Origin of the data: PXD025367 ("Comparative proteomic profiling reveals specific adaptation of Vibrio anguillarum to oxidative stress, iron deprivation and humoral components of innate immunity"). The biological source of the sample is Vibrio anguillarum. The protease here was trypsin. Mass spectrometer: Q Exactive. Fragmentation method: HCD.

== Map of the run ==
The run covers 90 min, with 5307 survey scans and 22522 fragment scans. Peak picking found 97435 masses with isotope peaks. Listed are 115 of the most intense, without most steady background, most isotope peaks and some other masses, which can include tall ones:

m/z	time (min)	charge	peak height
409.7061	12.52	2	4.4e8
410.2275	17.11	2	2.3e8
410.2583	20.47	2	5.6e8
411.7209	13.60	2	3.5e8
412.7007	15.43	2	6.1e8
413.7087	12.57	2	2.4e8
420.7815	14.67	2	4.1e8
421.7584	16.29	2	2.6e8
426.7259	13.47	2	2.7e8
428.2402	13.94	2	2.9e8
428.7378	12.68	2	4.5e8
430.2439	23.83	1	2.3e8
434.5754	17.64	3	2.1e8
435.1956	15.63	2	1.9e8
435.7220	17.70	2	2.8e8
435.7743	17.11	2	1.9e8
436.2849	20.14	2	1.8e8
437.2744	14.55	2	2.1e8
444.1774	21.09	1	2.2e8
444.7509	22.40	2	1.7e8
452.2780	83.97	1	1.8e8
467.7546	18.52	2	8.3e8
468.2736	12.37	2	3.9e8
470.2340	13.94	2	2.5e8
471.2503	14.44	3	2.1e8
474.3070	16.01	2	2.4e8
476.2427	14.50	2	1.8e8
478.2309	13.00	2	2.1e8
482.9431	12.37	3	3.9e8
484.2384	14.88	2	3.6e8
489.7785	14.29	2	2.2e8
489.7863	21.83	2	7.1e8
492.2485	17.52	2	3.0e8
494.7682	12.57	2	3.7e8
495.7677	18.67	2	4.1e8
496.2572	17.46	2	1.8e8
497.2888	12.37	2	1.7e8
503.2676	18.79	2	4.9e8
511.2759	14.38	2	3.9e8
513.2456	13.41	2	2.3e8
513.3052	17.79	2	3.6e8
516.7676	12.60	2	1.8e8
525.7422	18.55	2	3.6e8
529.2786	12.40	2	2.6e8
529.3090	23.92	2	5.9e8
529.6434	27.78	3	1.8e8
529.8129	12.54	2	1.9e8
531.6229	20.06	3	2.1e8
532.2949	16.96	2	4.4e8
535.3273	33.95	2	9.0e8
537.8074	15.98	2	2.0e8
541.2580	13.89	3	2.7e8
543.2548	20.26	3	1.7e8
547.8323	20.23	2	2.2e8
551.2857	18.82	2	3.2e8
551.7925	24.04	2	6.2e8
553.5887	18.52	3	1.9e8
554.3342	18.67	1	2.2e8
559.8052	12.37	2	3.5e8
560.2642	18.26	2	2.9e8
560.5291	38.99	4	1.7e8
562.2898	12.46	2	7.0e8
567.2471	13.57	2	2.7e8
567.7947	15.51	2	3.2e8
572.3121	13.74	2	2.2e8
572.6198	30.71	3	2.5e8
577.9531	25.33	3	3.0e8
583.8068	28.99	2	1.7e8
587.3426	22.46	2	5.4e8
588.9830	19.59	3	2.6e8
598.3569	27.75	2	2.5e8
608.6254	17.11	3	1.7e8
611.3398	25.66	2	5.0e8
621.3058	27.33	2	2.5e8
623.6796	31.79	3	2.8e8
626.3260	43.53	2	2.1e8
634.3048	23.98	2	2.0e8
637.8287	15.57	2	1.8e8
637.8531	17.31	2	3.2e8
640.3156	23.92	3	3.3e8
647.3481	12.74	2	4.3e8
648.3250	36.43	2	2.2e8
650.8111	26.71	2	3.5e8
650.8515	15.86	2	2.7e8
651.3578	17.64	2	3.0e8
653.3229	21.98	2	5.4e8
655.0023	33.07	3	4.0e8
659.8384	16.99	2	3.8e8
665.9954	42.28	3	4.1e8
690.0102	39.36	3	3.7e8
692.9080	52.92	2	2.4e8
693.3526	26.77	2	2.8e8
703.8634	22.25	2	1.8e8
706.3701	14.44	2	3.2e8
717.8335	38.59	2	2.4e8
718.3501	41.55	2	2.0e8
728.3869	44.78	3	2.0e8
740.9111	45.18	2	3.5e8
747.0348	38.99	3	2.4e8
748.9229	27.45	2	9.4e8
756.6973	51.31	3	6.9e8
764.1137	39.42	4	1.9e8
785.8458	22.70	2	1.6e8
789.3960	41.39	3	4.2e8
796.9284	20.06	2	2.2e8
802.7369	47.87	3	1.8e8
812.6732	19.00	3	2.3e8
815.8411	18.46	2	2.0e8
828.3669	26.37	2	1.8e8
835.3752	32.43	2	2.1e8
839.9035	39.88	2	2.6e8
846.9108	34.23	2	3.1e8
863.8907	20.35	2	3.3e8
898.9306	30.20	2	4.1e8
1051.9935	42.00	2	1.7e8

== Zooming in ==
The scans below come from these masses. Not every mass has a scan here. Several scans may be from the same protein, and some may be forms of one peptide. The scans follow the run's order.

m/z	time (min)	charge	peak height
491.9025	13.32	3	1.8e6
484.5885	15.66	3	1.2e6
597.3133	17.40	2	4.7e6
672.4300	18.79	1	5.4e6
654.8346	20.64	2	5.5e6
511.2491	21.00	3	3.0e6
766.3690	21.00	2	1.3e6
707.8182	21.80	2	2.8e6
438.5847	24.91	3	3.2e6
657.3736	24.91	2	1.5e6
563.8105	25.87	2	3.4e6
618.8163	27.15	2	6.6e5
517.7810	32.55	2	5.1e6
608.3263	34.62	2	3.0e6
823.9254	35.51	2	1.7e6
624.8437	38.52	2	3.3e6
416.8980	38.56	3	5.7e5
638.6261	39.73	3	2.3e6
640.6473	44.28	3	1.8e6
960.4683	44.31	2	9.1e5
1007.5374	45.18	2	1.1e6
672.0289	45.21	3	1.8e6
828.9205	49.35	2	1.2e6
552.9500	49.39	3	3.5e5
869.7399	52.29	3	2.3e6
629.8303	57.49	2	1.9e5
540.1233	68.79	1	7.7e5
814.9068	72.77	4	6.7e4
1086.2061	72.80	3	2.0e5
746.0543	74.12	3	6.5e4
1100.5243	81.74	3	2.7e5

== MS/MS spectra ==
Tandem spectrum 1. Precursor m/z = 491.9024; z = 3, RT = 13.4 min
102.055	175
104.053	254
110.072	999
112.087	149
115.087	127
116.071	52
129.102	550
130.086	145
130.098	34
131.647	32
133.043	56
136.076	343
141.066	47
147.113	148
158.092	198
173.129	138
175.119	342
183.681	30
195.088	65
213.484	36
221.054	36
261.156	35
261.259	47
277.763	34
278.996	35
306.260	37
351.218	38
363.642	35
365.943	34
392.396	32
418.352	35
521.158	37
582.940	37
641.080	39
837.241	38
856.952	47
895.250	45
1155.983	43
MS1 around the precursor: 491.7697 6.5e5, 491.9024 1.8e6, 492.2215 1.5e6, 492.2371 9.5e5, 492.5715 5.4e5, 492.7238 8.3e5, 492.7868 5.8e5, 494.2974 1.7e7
Leading candidate: no reliable match

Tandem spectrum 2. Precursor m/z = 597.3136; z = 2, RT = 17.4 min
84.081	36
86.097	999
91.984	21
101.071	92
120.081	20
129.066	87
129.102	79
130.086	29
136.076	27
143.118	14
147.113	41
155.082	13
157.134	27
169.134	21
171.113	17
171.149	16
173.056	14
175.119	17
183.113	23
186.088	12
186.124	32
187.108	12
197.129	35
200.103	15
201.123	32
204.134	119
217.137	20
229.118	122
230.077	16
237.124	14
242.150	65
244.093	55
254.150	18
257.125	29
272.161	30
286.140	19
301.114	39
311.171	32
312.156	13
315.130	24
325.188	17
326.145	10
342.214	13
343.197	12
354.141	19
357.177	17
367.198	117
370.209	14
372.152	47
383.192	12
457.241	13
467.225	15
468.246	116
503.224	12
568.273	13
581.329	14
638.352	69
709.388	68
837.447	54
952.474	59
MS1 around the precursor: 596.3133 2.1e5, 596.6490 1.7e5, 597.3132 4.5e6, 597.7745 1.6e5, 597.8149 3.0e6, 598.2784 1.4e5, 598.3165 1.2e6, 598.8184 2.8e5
Leading candidate: GAIDGAAGITYGK [very strong, 99%]
Source protein: Type II secretion system protein (EAY07_12250, A0AAW4AJI0)
Ion assignments: 84.081 = immonium K-NH3, 86.097 = immonium L/I, 101.071 = a2, 129.066 = b2, 129.102 = y1-H2O, 130.086 = y1-NH3, 136.076 = immonium Y, 143.118 = int GI-CO, 147.113 = y1, 171.113 = int GI, 173.056 = int DG, 186.124 = y2-H2O, 187.108 = y2-NH3, 200.103 = int GAA, 201.123 = int ID-CO, 204.134 = y2, 229.118 = int ID, 242.150 = b3, 244.093 = int DGA, 254.150 = int GIT-H2O, 257.125 = int GAAG, 272.161 = int GIT, 286.140 = int IDG, 315.130 = int DGAA, 343.197 = int AGIT, 357.177 = b4, 367.198 = y3, 467.225 = b6-H2O, 468.246 = y4, 581.329 = y5, 638.352 = y6, 709.388 = y7, 837.447 = y9, 952.474 = y10

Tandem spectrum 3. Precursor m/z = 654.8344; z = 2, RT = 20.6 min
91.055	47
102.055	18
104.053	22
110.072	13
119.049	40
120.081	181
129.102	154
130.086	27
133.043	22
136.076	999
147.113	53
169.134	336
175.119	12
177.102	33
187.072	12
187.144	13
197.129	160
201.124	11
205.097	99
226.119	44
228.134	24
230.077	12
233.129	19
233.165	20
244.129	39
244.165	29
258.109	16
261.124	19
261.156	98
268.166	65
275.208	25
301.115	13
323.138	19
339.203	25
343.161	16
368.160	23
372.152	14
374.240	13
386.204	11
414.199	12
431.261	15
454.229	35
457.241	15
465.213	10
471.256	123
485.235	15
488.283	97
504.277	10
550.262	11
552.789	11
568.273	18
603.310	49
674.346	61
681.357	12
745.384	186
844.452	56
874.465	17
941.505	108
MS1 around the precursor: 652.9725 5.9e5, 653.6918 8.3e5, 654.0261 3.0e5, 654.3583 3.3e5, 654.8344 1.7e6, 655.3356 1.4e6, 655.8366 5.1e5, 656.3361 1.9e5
Leading candidate: FGYPVAADGGINK [very strong, 99%]
Source protein: Type II secretion system protein (EAY07_12250, A0AAW4AJI0)
Ion assignments: 120.081 = immonium F, 129.102 = y1-H2O, 130.086 = y1-NH3, 136.076 = immonium Y, 147.113 = y1, 169.134 = int PV-CO, 177.102 = a2, 187.072 = int AD, 197.129 = int PV, 205.097 = b2, 228.134 = int IN, 230.077 = int DGG, 233.129 = int YP-CO, 244.129 = y2-NH3, 258.109 = int AAD, 261.124 = int YP, 261.156 = y2, 268.166 = int PVA, 301.115 = int ADGG, 339.203 = int PVAA, 343.161 = int DGGI, 368.160 = b3, 374.240 = y3, 431.261 = y4, 454.229 = int PVAAD, 465.213 = b4, 471.256 = y10++, 488.283 = y5, 552.789 = y11++, 603.310 = y6, 674.346 = y7, 745.384 = y8, 844.452 = y9, 941.505 = y10

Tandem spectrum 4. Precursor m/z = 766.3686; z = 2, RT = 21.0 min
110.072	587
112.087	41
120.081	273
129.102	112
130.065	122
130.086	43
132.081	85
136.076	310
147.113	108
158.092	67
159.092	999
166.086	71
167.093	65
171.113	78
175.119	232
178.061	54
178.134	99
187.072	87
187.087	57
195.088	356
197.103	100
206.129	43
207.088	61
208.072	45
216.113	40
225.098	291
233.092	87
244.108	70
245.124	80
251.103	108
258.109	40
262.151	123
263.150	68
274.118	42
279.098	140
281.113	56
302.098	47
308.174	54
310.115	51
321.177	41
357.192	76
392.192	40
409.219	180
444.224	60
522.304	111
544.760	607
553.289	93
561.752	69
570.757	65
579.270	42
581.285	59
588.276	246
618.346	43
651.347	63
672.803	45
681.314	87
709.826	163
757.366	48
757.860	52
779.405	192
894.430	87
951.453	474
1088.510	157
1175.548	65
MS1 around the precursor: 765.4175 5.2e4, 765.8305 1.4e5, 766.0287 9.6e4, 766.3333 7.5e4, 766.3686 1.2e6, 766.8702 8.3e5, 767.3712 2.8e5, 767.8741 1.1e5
Leading candidate: LGWSHGDQEIFSR [very strong, 99%]
Source protein: Glutamate--tRNA ligase (gltX, A0ABR9Z1S9)
Ion assignments: 110.072 = immonium H, 112.087 = immonium R-NH3, 120.081 = immonium F, 158.092 = y1-NH3, 159.092 = immonium W, 167.093 = int HG-CO, 171.113 = b2, 175.119 = y1, 195.088 = int HG, 197.103 = int SH-CO, 207.088 = int SH-H2O, 216.113 = int GW-CO, 225.098 = int SH, 244.108 = int GW, 245.124 = y2-NH3, 258.109 = int QE, 262.151 = y2, 274.118 = int WS, 310.115 = int HGD, 357.192 = b3, 392.192 = y3-NH3, 409.219 = y3, 444.224 = b4, 522.304 = y4, 544.760 = y9++, 553.289 = a5, 579.270 = y10-H2O++, 581.285 = b5, 588.276 = y10++, 651.347 = y5, 672.803 = y11-NH3++, 681.314 = y11++, 709.826 = y12++, 757.366 = p-H2O++, 757.860 = p-NH3++, 779.405 = y6, 894.430 = y7, 951.453 = y8, 1088.510 = y9, 1175.548 = y10

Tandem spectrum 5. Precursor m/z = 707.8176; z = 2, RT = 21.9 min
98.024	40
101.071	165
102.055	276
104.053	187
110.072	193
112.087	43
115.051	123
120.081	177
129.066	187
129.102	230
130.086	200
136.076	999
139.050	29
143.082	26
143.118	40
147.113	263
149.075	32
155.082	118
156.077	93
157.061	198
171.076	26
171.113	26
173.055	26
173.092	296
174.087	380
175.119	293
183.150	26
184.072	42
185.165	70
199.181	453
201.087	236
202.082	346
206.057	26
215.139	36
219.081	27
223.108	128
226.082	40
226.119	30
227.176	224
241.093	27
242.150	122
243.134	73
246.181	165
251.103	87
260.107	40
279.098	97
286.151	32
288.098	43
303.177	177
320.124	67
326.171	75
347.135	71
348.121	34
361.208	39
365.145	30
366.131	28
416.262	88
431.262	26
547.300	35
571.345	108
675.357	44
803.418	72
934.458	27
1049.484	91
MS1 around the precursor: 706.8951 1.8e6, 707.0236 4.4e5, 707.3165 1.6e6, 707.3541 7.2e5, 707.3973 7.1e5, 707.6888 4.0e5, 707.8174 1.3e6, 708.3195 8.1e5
Leading candidate: NSYDMQQMLQR picked at isotope +1 [very strong, 99%]
Source protein: Cell division coordinator CpoB (ybgF, A0AAW4AE37)
Ion assignments: 101.071 = immonium Q, 104.053 = immonium M, 112.087 = immonium R-NH3, 136.076 = immonium Y, 174.087 = a2, 175.119 = y1, 184.072 = b2-H2O, 202.082 = b2, 286.151 = y2-NH3, 303.177 = y2, 347.135 = b3-H2O, 348.121 = b3-NH3, 365.145 = b3, 366.131 = int SYD, 416.262 = y3, 547.300 = y4, 675.357 = y5, 803.418 = y6, 934.458 = y7, 1049.484 = y8

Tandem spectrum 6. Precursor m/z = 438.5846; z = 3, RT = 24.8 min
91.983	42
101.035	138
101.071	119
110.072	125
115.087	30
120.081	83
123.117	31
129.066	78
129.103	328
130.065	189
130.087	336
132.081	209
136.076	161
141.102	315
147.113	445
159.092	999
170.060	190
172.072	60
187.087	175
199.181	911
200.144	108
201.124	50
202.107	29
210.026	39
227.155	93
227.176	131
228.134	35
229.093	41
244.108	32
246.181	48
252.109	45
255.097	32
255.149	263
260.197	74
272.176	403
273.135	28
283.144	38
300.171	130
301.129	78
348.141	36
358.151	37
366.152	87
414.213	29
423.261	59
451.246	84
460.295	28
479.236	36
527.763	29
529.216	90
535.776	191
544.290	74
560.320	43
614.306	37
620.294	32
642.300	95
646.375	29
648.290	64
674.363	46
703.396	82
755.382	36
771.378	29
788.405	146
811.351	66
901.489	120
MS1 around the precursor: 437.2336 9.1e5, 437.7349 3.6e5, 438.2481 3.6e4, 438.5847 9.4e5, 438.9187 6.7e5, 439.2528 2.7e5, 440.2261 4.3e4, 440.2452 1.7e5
Leading candidate: LLWLNNHYIK [very strong, 99%]
Source protein: Glutamate--tRNA ligase (gltX, A0ABR9Z1S9)
Ion assignments: 110.072 = immonium H, 129.103 = y1-H2O, 130.087 = y1-NH3, 136.076 = immonium Y, 147.113 = y1, 159.092 = immonium W, 199.181 = a2, 227.176 = b2, 228.134 = int LN, 229.093 = int NN, 252.109 = int NH, 260.197 = y2, 272.176 = int LW-CO, 273.135 = int HY-CO, 300.171 = int LW, 301.129 = int HY, 366.152 = int NNH, 414.213 = int WLN, 423.261 = y3, 451.246 = y7++, 479.236 = int LNNH, 529.216 = int NNHY, 535.776 = y8-NH3++, 544.290 = y8++, 560.320 = y4, 674.363 = y5, 771.378 = y6-NH3, 788.405 = y6, 901.489 = y7

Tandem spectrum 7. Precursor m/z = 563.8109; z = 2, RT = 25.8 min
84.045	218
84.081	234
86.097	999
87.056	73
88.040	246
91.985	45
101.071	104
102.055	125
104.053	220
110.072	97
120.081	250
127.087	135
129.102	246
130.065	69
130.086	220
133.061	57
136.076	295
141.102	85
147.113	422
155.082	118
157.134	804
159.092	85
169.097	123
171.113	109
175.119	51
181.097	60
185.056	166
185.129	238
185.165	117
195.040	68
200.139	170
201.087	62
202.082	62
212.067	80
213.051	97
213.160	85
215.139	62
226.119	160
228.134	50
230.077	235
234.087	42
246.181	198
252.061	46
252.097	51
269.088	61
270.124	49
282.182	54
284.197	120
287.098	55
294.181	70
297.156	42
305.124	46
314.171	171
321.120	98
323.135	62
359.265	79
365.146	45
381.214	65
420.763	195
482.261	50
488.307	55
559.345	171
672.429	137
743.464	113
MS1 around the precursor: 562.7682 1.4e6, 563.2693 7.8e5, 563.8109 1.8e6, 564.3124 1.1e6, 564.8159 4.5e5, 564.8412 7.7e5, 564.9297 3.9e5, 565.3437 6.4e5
Leading candidate: DNGPALAEIVK [very strong, 99%]
Source protein: Glutamate--tRNA ligase (gltX, A0ABR9Z1S9)
Ion assignments: 84.045 = immonium E-H2O, 84.081 = immonium K-NH3, 86.097 = immonium L/I, 87.056 = immonium N, 88.040 = a1, 102.055 = immonium E, 129.102 = y1-H2O, 130.086 = y1-NH3, 147.113 = y1, 202.082 = a2, 212.067 = b2-H2O, 213.051 = b2-NH3, 226.119 = int GPA, 230.077 = b2, 246.181 = y2, 269.088 = b3-H2O, 282.182 = int PAL, 287.098 = b3, 314.171 = int LAE, 359.265 = y3, 420.763 = y8++, 482.261 = int PALAE, 488.307 = y4, 559.345 = y5, 672.429 = y6, 743.464 = y7

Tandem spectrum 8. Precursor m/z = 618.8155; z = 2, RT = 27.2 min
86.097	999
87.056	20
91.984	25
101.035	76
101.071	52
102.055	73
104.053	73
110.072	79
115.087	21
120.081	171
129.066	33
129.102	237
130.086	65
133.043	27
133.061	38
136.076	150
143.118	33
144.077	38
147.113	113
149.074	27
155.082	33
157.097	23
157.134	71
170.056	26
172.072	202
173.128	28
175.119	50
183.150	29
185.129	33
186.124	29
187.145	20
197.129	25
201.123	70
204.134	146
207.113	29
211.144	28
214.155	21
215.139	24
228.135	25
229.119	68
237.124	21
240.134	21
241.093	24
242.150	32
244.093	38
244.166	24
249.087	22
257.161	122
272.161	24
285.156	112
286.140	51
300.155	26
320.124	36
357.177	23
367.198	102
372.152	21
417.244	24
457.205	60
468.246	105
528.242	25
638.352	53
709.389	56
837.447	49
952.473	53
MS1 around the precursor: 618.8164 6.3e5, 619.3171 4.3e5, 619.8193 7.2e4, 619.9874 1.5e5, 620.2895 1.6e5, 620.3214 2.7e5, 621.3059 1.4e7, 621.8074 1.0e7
Compared with scan 2, this peptide measures about 43.00 Da heavier. Shared peaks include that scan's y1, y2, y3, y4, y6, y7, y9 and y10. Moved by the same mass: that scan's b2 to 172.072, b3 to 285.156.
Leading candidate: (carb)-GAIDGAAGITYGK [strong, 90%]
Source protein: Type II secretion system protein (EAY07_12250, A0AAW4AJI0)
Ion assignments: 86.097 = immonium L/I, 101.035 = b1, 101.071 = int GA-CO, 129.066 = int GA, 129.102 = y1-H2O, 130.086 = y1-NH3, 136.076 = immonium Y, 144.077 = a2, 147.113 = y1, 157.134 = int AI-CO, 172.072 = b2, 185.129 = int AI, 186.124 = y2-H2O, 187.145 = int IT-CO, 197.129 = int IT-H2O, 201.123 = int ID-CO, 204.134 = y2, 215.139 = int IT, 229.119 = int ID, 242.150 = int AGI, 244.093 = int DGA, 257.161 = a3, 272.161 = int GIT, 285.156 = b3, 286.140 = int IDG, 300.155 = int AID, 357.177 = int AIDG, 367.198 = y3, 457.205 = b5, 468.246 = y4, 528.242 = b6, 638.352 = y6, 709.389 = y7, 837.447 = y9, 952.473 = y10

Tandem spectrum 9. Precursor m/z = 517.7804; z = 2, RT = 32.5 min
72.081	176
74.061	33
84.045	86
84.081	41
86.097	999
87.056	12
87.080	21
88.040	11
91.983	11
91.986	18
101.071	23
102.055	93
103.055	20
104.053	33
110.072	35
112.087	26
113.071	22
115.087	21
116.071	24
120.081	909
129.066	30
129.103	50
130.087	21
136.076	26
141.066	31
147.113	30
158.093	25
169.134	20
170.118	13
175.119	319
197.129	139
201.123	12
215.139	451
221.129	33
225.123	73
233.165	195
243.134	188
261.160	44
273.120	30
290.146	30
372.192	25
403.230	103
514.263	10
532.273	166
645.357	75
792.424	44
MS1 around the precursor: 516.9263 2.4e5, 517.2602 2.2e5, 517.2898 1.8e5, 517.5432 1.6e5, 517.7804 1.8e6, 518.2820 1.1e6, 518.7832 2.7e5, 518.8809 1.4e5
Leading candidate: ELFIELDR [very strong, 99%]
Source protein: Cell division coordinator CpoB (ybgF, A0AAW4AE37)
Ion assignments: 84.045 = immonium E-H2O, 86.097 = immonium L/I, 88.040 = immonium D, 102.055 = a1, 112.087 = immonium R-NH3, 120.081 = immonium F, 158.093 = y1-NH3, 175.119 = y1, 215.139 = a2, 225.123 = b2-H2O, 233.165 = int LF-CO, 243.134 = b2, 261.160 = int LF, 273.120 = y2-NH3, 290.146 = y2, 372.192 = b3-H2O, 403.230 = y3, 514.263 = y4-H2O, 532.273 = y4, 645.357 = y5, 792.424 = y6

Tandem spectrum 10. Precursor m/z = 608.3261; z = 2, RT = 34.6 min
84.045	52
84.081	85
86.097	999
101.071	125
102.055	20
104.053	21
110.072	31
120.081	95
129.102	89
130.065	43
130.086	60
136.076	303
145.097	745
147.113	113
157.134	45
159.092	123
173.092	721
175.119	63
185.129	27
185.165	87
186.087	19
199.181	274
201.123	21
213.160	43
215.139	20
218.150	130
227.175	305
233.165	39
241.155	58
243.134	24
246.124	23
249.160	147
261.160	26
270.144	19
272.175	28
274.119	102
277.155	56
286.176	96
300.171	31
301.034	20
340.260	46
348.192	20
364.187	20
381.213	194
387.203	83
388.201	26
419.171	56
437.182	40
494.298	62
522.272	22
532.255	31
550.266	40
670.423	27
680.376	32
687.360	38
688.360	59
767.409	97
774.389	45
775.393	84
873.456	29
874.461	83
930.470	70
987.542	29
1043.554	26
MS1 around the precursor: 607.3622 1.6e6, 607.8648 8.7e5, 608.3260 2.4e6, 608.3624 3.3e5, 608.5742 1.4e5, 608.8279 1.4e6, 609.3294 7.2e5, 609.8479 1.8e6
Leading candidate: TALYSWLYAK [very strong, 99%]
Source protein: Glutamate--tRNA ligase (gltX, A0ABR9Z1S9)
Ion assignments: 84.081 = immonium K-NH3, 86.097 = immonium L/I, 129.102 = y1-H2O, 130.086 = y1-NH3, 136.076 = immonium Y, 145.097 = a2, 147.113 = y1, 157.134 = int AL-CO, 159.092 = immonium W, 173.092 = b2, 185.129 = int AL, 201.123 = y2-NH3, 218.150 = y2, 246.124 = int SW-CO, 249.160 = int LY-CO, 272.175 = int WL-CO, 274.119 = int SW, 277.155 = int LY, 286.176 = b3, 300.171 = int WL, 348.192 = int ALY, 364.187 = y3-NH3, 381.213 = y3, 387.203 = int SWL, 419.171 = int YSW-H2O, 437.182 = int YSW, 494.298 = y4, 550.266 = int LYSW, 680.376 = y5, 767.409 = y6, 930.470 = y7, 1043.554 = y8
Probable second peptide in the scan: LLIVSPWTQR/2 at m/z 606.86, with 175.119 = y1, 227.175 = b2, 340.260 = b3, 687.360 = y5, 774.389 = y6, 873.456 = y7

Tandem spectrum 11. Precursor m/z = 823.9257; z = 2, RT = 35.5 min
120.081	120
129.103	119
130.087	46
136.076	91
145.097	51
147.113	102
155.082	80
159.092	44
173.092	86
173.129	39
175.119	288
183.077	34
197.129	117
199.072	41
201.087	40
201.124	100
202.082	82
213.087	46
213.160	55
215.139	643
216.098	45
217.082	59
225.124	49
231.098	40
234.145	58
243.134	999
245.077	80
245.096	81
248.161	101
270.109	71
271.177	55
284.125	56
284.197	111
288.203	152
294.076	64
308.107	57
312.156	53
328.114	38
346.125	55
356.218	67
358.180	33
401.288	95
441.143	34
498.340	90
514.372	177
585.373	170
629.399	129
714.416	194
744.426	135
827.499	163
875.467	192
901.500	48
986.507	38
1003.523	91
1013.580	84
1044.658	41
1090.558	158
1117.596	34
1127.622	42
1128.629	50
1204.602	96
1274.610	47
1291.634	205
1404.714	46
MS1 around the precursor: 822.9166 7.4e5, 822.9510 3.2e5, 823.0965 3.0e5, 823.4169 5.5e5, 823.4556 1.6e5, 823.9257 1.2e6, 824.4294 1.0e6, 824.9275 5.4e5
Leading candidate: IEISNSQMDDLIIR [very strong, 99%]
Source protein: Glutamate--tRNA ligase (gltX, A0ABR9Z1S9)
Ion assignments: 173.129 = int IS-CO, 175.119 = y1, 201.124 = int IS, 202.082 = int SN, 215.139 = a2, 216.098 = int SQ, 225.124 = b2-H2O, 243.134 = b2, 271.177 = y2-NH3, 288.203 = y2, 356.218 = b3, 401.288 = y3, 514.372 = y4, 629.399 = y5, 744.426 = y6, 875.467 = y7, 986.507 = y8-NH3, 1003.523 = y8, 1090.558 = y9, 1204.602 = y10, 1274.610 = y11-NH3, 1291.634 = y11, 1404.714 = y12

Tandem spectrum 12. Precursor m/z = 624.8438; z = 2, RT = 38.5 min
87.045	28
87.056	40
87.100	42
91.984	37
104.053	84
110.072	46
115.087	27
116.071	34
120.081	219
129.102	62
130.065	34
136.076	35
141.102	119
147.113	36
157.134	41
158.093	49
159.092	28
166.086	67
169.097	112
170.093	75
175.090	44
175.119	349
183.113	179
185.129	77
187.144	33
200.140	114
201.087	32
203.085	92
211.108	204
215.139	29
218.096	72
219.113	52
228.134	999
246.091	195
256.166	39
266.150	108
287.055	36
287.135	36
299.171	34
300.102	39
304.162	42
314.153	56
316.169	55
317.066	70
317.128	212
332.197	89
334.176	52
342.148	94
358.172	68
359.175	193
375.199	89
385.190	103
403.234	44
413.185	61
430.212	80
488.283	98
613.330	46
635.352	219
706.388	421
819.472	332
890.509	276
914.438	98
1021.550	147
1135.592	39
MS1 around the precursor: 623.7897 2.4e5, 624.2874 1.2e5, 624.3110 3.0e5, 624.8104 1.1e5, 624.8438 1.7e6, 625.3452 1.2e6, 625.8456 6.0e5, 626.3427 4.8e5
Leading candidate: INMALAFIAER [very strong, 99%]
Source protein: a variant or close relative of Glutamate--tRNA ligase (gltX, A0ABR9Z1S9)
Ion assignments: 87.056 = immonium N, 104.053 = immonium M, 120.081 = immonium F, 157.134 = int AL-CO, 158.093 = y1-NH3, 175.090 = int MA-CO, 175.119 = y1, 185.129 = int AL, 200.140 = a2, 201.087 = int AE, 203.085 = int MA, 211.108 = b2-NH3, 218.096 = int NM-CO, 219.113 = int AF, 228.134 = b2, 246.091 = int NM, 256.166 = int ALA, 287.135 = y2-NH3, 304.162 = y2, 316.169 = int MAL, 317.128 = int NMA, 332.197 = int LAF, 342.148 = b3-NH3, 358.172 = y3-NH3, 359.175 = b3, 375.199 = y3, 403.234 = int ALAF, 413.185 = b4-NH3, 430.212 = b4, 488.283 = y4, 635.352 = y5, 706.388 = y6, 819.472 = y7, 890.509 = y8, 1021.550 = y9, 1135.592 = y10

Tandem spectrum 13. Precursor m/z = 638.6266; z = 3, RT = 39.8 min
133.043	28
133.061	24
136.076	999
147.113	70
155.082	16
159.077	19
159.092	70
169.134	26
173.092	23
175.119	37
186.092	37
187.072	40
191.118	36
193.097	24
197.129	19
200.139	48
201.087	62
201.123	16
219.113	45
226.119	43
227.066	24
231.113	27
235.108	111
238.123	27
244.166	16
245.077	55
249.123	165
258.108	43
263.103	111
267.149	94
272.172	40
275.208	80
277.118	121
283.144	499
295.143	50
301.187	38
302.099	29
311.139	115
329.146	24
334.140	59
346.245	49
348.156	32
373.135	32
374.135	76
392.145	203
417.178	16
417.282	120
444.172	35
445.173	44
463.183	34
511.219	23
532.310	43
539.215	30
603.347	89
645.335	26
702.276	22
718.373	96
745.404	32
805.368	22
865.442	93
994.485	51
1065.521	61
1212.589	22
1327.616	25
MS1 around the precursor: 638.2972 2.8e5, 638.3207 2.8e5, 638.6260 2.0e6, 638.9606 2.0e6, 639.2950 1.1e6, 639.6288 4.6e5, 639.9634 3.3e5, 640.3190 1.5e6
Leading candidate: YFFEDFAEFDADAAKK [very strong, 99%]
Source protein: Glutamate--tRNA ligase (gltX, A0ABR9Z1S9)
Ion assignments: 136.076 = immonium Y, 147.113 = y1, 159.077 = int DA-CO, 173.092 = int AE-CO, 187.072 = int DA, 191.118 = int FA-CO, 200.139 = int AK, 201.087 = int AE, 219.113 = int FA, 227.066 = int ED-H2O, 235.108 = int DF-CO, 245.077 = int ED, 249.123 = int FE-CO, 258.108 = int ADA, 263.103 = int DF, 267.149 = int FF-CO, 275.208 = y2, 277.118 = int FE, 283.144 = a2, 295.143 = int FF, 302.099 = int DAD, 311.139 = b2, 329.146 = int ADAA, 334.140 = int DFA, 346.245 = y3, 348.156 = int FAE, 373.135 = int DADA, 374.135 = int FED-H2O, 392.145 = int FED, 417.282 = y4, 463.183 = int EDFA, 532.310 = y5, 539.215 = int FFED, 603.347 = y6, 702.276 = b5, 718.373 = y7, 865.442 = y8, 994.485 = y9, 1065.521 = y10, 1212.589 = y11, 1327.616 = y12

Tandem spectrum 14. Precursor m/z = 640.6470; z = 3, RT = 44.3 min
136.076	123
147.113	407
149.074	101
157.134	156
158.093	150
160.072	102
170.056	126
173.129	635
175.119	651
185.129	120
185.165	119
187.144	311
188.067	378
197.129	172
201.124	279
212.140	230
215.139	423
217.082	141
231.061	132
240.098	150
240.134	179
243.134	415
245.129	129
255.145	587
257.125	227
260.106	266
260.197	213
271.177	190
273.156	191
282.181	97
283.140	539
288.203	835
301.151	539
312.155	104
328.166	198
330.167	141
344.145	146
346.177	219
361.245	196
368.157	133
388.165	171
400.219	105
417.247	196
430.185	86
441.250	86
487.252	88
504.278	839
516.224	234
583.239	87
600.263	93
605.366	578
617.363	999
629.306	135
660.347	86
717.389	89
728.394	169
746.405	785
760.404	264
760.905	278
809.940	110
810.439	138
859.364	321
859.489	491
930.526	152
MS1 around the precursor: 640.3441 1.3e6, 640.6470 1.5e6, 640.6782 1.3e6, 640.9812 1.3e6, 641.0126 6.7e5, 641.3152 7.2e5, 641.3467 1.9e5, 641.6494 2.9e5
Leading candidate: MQQQLDDMALEISELR [very strong, 99%]
Source protein: Cell division coordinator CpoB (ybgF, A0AAW4AE37)
Ion assignments: 158.093 = y1-NH3, 175.119 = y1, 260.106 = b2, 271.177 = y2-NH3, 288.203 = y2, 312.155 = int EIS-H2O, 330.167 = int EIS, 344.145 = int LDD, 388.165 = b3, 400.219 = y3-NH3, 417.247 = y3, 487.252 = y4-NH3, 504.278 = y4, 516.224 = b4, 617.363 = y5, 629.306 = b5, 728.394 = y6-H2O, 746.405 = y6, 859.364 = b7, 859.489 = y7, 930.526 = y8

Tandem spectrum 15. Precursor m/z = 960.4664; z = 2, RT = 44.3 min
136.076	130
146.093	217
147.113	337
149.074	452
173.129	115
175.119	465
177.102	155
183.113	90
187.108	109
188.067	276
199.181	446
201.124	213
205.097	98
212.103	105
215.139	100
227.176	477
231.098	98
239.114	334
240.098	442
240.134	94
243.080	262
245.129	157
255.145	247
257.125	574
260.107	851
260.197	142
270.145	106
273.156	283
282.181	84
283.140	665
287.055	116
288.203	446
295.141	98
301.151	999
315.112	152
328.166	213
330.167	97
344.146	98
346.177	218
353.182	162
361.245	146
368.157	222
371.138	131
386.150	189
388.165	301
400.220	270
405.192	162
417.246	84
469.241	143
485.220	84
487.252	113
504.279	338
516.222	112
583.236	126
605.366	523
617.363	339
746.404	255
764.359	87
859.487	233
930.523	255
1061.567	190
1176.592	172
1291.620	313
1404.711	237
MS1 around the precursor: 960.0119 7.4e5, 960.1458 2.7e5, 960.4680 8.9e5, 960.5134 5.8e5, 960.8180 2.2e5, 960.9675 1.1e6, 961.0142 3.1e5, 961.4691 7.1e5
Same neutral mass as scan 14, in a different charge state and at about the same time. Recurring here: scan 14's y1, y2, y3, y4, y5, y6, y7 and y8.
Leading candidate: MQQQLDDMALEISELR [very strong, 99%]
Source protein: Cell division coordinator CpoB (ybgF, A0AAW4AE37)
Ion assignments: 175.119 = y1, 243.080 = b2-NH3, 260.107 = b2, 288.203 = y2, 330.167 = int EIS, 344.146 = int LDD, 371.138 = b3-NH3, 388.165 = b3, 400.220 = y3-NH3, 417.246 = y3, 487.252 = y4-NH3, 504.279 = y4, 516.222 = b4, 617.363 = y5, 746.404 = y6, 859.487 = y7, 930.523 = y8, 1061.567 = y9, 1176.592 = y10, 1291.620 = y11, 1404.711 = y12

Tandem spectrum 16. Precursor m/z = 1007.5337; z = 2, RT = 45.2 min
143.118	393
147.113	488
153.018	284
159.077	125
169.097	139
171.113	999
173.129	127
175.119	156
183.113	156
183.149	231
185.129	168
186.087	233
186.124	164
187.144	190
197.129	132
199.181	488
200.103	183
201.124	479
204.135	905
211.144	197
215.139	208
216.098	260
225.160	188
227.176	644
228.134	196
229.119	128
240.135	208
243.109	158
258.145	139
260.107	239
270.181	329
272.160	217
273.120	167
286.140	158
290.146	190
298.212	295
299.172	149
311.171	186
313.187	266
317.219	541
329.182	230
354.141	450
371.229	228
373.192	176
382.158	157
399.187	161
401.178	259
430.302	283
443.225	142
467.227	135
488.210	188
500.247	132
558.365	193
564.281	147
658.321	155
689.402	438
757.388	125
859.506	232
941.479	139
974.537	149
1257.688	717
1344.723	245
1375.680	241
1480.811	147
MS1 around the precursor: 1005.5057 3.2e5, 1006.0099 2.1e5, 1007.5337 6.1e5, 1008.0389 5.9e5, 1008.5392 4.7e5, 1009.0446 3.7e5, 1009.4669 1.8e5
Leading candidate: VAVTGGGQSPSVDAVMQLIGK [very strong, 99%]
Source protein: Glutamate--tRNA ligase (gltX, A0ABR9Z1S9)
Ion assignments: 143.118 = a2, 147.113 = y1, 171.113 = b2, 186.124 = y2-H2O, 204.135 = y2, 216.098 = int TGG, 240.135 = int VTG-H2O, 243.109 = int GGQ, 258.145 = int VTG, 270.181 = b3, 272.160 = int AVT, 273.120 = int GQS, 286.140 = int VDA, 317.219 = y3, 329.182 = int AVTG, 371.229 = b4, 373.192 = int MQL, 399.187 = int PSVD, 430.302 = y4, 558.365 = y5, 689.402 = y6, 757.388 = b9, 859.506 = y8, 974.537 = y9, 1257.688 = y12, 1344.723 = y13

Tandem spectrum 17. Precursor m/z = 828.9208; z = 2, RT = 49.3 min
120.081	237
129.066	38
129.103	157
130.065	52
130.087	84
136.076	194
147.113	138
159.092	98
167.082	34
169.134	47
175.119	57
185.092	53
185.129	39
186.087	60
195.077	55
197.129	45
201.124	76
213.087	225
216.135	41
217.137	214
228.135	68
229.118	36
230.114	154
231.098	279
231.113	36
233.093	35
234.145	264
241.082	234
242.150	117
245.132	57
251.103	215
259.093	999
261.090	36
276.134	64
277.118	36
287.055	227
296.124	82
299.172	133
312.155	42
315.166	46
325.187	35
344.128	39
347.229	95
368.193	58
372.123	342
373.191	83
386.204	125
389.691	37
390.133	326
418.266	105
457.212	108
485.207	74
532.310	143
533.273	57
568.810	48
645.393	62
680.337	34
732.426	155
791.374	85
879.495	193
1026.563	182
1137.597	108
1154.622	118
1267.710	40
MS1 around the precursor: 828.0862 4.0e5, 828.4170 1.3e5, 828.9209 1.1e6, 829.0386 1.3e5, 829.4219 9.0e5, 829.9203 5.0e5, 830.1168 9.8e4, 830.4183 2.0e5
Leading candidate: EEMIQFFSLNAISK [very strong, 99%]
Source protein: Glutamate--tRNA ligase (gltX, A0ABR9Z1S9)
Ion assignments: 120.081 = immonium F, 129.103 = y1-H2O, 130.087 = y1-NH3, 147.113 = y1, 185.129 = int AI, 186.087 = int NA, 201.124 = int SL, 216.135 = y2-H2O, 217.137 = int MI-CO, 228.135 = int LN, 231.098 = a2, 233.093 = int EM-CO, 234.145 = y2, 241.082 = b2-H2O, 242.150 = int IQ, 245.132 = int MI, 259.093 = b2, 261.090 = int EM, 276.134 = int QF, 299.172 = int LNA, 315.166 = int SLN, 347.229 = y3, 372.123 = b3-H2O, 373.191 = int MIQ, 386.204 = int SLNA, 390.133 = b3, 418.266 = y4, 485.207 = b4-H2O, 532.310 = y5, 568.810 = y10-H2O++, 645.393 = y6, 732.426 = y7, 879.495 = y8, 1026.563 = y9, 1137.597 = y10-NH3, 1154.622 = y10, 1267.710 = y11

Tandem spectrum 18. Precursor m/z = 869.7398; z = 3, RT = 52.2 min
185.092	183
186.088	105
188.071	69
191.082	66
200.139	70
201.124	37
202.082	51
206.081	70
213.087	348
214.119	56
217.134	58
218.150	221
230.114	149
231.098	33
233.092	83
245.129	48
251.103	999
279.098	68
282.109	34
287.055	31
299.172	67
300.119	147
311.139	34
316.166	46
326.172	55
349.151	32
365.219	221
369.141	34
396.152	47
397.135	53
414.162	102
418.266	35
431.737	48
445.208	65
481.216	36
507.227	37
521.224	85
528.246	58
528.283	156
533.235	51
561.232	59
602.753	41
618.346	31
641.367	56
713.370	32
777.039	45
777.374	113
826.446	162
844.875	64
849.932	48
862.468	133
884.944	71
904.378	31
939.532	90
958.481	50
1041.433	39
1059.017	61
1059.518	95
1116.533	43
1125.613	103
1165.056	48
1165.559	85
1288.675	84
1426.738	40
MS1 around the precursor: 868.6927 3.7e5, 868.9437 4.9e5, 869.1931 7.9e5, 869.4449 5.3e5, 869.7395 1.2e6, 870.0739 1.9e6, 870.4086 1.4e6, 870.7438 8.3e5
Leading candidate: DYPDSNFASNAHYWLGQLYFAK [very strong, 99%]
Source protein: Cell division coordinator CpoB (ybgF, A0AAW4AE37)
Ion assignments: 185.092 = int PD-CO, 186.088 = int NA, 200.139 = y2-H2O, 201.124 = y2-NH3, 202.082 = int SN, 213.087 = int PD, 218.150 = y2, 251.103 = a2, 279.098 = b2, 282.109 = int PDS-H2O, 299.172 = int LGQ, 300.119 = int PDS, 311.139 = int YF, 349.151 = int SNF, 365.219 = y3, 414.162 = int PDSN, 528.283 = y4, 561.232 = int PDSNF, 641.367 = y5, 713.370 = y11++, 777.039 = y20+++, 777.374 = y20+++ iso1, 826.446 = y7, 884.944 = y15++, 939.532 = y8, 958.481 = y16++, 1059.017 = y18++, 1059.518 = y18++ iso1, 1116.533 = y19++, 1125.613 = y9, 1165.056 = y20++, 1165.559 = y20++ iso1, 1288.675 = y10

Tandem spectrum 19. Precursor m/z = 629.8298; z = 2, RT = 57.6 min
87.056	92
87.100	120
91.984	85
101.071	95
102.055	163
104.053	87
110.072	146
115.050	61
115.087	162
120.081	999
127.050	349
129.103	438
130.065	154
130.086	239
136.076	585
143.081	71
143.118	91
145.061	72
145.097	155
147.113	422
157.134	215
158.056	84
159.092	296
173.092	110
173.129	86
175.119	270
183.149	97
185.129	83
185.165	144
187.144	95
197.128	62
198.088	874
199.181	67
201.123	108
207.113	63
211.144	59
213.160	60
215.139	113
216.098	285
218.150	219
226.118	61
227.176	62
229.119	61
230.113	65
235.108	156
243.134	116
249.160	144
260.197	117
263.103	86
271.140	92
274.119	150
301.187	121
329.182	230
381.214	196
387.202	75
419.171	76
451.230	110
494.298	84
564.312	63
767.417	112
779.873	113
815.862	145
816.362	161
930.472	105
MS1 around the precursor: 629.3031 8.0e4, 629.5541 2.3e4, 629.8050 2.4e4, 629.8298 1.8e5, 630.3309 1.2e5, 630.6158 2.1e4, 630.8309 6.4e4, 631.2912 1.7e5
Compared with scan 10, the neutral mass is about 43.01 Da heavier. Recurring here: scan 10's y1, y2, y3, y4, y6 and y7. Shifted by that mass: that scan's b2 to 216.098, b3 to 329.182.
Leading candidate: (carb)-TALYSWLYAK [strong, 90%]
Source protein: Glutamate--tRNA ligase (gltX, A0ABR9Z1S9)
Ion assignments: 129.103 = y1-H2O, 130.086 = y1-NH3, 136.076 = immonium Y, 145.061 = b1, 147.113 = y1, 159.092 = immonium W, 198.088 = b2-H2O, 201.123 = y2-NH3, 216.098 = b2, 218.150 = y2, 301.187 = a3, 329.182 = b3, 381.214 = y3, 387.202 = int SWL, 494.298 = y4, 767.417 = y6, 930.472 = y7

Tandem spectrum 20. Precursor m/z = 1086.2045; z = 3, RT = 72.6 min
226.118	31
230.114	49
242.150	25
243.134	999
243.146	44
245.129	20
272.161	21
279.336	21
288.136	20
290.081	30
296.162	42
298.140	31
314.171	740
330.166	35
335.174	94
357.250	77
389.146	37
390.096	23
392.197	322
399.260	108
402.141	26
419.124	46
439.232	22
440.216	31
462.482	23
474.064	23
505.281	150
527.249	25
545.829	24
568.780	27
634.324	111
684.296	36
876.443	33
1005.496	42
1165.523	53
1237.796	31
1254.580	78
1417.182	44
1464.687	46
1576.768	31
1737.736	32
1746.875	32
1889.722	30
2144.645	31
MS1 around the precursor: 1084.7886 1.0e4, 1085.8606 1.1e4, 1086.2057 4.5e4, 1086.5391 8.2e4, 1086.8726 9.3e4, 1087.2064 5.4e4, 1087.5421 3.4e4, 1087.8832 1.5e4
Leading candidate: LEALSDWTTENLHAVIAQVC(cam)EELEIGMGK [strong, 90%]
Source protein: Glutamate--tRNA ligase (gltX, A0ABR9Z1S9)
Ion assignments: 243.134 = b2, 272.161 = int ALS, 288.136 = int WT, 290.081 = int C(cam)E, 296.162 = b3-H2O, 314.171 = b3, 335.174 = y3, 389.146 = int SDW, 392.197 = y4, 419.124 = int C(cam)EE, 505.281 = y5, 634.324 = y6, 876.443 = y8, 1005.496 = y9, 1165.523 = y10, 1576.768 = y14, 1746.875 = y16

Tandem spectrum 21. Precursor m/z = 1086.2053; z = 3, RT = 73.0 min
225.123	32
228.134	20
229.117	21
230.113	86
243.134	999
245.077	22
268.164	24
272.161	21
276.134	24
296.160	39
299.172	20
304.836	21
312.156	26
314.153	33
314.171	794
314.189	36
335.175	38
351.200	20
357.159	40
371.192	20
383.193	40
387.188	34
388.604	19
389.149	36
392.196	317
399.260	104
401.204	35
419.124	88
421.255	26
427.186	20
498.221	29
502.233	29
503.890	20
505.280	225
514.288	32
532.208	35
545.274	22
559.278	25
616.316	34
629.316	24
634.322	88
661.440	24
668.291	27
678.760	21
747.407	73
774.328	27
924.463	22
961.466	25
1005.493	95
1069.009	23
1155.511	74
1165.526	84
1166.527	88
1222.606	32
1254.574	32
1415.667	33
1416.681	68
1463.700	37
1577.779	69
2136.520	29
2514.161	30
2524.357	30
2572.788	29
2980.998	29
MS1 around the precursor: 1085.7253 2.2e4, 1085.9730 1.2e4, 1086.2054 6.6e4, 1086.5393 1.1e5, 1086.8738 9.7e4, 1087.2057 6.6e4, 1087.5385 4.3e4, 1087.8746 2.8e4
The same precursor as scan 20 and at about the same time. The peaks in common include that scan's b2, b3, y3, y4, y5, y6, y9 and y10.
Leading candidate: LEALSDWTTENLHAVIAQVC(cam)EELEIGMGK [strong, 90%]
Source protein: Glutamate--tRNA ligase (gltX, A0ABR9Z1S9)
Ion assignments: 225.123 = b2-H2O, 228.134 = int NL, 243.134 = b2, 272.161 = int ALS, 296.160 = b3-H2O, 299.172 = int AQV, 314.171 = b3, 335.175 = y3, 387.188 = int ALSD, 389.149 = int SDW, 392.196 = y4, 401.204 = int EALS, 419.124 = int C(cam)EE, 421.255 = int LHAV, 502.233 = int LSDW, 505.280 = y5, 514.288 = b5, 532.208 = int C(cam)EEL, 616.316 = y6-H2O, 629.316 = b6, 634.322 = y6, 747.407 = y7, 924.463 = b17-NH3++, 1005.493 = y9, 1165.526 = y10, 1166.527 = y10 iso1, 1415.667 = y25++, 1463.700 = y13

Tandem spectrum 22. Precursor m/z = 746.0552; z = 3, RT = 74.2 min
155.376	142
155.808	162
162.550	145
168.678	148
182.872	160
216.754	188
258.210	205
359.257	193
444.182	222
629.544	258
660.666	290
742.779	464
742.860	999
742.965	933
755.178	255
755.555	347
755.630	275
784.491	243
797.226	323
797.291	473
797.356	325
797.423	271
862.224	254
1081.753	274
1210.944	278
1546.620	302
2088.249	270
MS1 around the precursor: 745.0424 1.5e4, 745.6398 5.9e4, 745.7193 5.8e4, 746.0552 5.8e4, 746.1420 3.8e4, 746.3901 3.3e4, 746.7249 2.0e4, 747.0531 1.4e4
Leading candidate: no peptide assigned

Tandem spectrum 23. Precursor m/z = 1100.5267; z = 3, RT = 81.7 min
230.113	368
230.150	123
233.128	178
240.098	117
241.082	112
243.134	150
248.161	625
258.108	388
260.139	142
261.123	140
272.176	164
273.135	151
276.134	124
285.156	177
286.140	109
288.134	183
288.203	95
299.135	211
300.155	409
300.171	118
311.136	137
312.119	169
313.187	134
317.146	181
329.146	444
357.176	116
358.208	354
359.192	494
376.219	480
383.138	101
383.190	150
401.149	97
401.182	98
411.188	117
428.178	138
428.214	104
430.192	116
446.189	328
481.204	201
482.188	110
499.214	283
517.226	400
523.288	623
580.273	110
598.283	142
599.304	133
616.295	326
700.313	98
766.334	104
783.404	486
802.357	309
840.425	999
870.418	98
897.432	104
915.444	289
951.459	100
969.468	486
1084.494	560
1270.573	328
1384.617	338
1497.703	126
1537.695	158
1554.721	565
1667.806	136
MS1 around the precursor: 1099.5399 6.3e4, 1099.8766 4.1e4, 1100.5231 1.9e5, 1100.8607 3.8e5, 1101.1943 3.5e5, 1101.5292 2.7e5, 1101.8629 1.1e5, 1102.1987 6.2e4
Leading candidate: STQEAVDAILEGMTWLGLNWDEGPYFQTK [very strong, 99%]
Source protein: Glutamate--tRNA ligase (gltX, A0ABR9Z1S9)
Ion assignments: 230.113 = int TQ, 230.150 = y2-H2O, 233.128 = int PY-CO, 240.098 = int QE-H2O, 243.134 = int LE, 248.161 = y2, 258.108 = int QE, 260.139 = int TW-CO, 261.123 = int PY, 272.176 = int WL-CO, 276.134 = int FQ, 285.156 = int GLN, 286.140 = int AVD, 288.134 = int TW, 299.135 = b3-H2O, 300.155 = int EAV, 300.171 = int WL, 311.136 = int QEA-H2O, 317.146 = b3, 329.146 = int QEA, 357.176 = int AVDA, 358.208 = y3-H2O, 359.192 = y3-NH3, 376.219 = y3, 428.178 = b4-H2O, 428.214 = int QEAV, 430.192 = int TQEA, 446.189 = b4, 499.214 = b5-H2O, 517.226 = b5, 523.288 = y4, 598.283 = b6-H2O, 616.295 = b6, 783.404 = y6, 802.357 = b8, 840.425 = y7, 897.432 = b9-H2O, 915.444 = b9, 951.459 = y8-H2O, 969.468 = y8, 1084.494 = y9, 1270.573 = y10, 1384.617 = y11, 1497.703 = y12, 1537.695 = y13-NH3, 1554.721 = y13, 1667.806 = y14

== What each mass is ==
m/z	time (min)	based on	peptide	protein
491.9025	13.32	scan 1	unknown	-
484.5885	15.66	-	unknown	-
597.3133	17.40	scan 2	GAIDGAAGITYGK	Type II secretion system protein (A0AAW4AJI0)
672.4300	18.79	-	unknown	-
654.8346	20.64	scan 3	FGYPVAADGGINK	Type II secretion system protein (A0AAW4AJI0)
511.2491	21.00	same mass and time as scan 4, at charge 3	LGWSHGDQEIFSR	gltX
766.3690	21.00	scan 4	LGWSHGDQEIFSR	gltX
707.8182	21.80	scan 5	NSYDMQQMLQR picked at isotope +1	ybgF
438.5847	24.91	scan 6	LLWLNNHYIK	gltX
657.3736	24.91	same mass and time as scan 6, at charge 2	LLWLNNHYIK	gltX
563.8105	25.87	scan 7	DNGPALAEIVK	gltX
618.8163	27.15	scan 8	(carb)-GAIDGAAGITYGK	Type II secretion system protein (A0AAW4AJI0)
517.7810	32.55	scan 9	ELFIELDR	ybgF
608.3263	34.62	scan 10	TALYSWLYAK	gltX
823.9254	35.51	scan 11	IEISNSQMDDLIIR	gltX
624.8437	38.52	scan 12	INMALAFIAER	a variant or close relative of gltX
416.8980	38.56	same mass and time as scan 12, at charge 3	INMALAFIAER	a variant or close relative of gltX
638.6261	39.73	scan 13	YFFEDFAEFDADAAKK	gltX
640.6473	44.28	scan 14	MQQQLDDMALEISELR	ybgF
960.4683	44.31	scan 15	MQQQLDDMALEISELR	ybgF
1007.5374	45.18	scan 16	VAVTGGGQSPSVDAVMQLIGK	gltX
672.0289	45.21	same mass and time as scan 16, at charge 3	VAVTGGGQSPSVDAVMQLIGK	gltX
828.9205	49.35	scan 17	EEMIQFFSLNAISK	gltX
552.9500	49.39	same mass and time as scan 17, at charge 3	EEMIQFFSLNAISK	gltX
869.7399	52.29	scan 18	DYPDSNFASNAHYWLGQLYFAK	ybgF
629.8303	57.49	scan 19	(carb)-TALYSWLYAK	gltX
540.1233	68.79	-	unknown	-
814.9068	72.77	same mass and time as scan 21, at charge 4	LEALSDWTTENLHAVIAQVC(cam)EELEIGMGK	gltX
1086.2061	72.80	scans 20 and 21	LEALSDWTTENLHAVIAQVC(cam)EELEIGMGK	gltX
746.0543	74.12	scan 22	unknown	-
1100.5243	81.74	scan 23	STQEAVDAILEGMTWLGLNWDEGPYFQTK	gltX

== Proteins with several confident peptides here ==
- Scans 2, 3 and 8: 2 peptides of Type II secretion system protein (EAY07_12250, A0AAW4AJI0). These scans cover residues 47-59 and 81-93 of its 157 residues.
- Scans 4, 6, 7, 10, 11, 12, 13, 16, 17, 19, 20, 21 and 23: 11 peptides of Glutamate--tRNA ligase (gltX, A0ABR9Z1S9) or of its close relatives.
- Scans 5, 9, 14, 15 and 18: 4 peptides of Cell division coordinator CpoB (ybgF, A0AAW4AE37). These scans cover residues 68-83, 89-99, 102-109 and 170-191 of its 258 residues.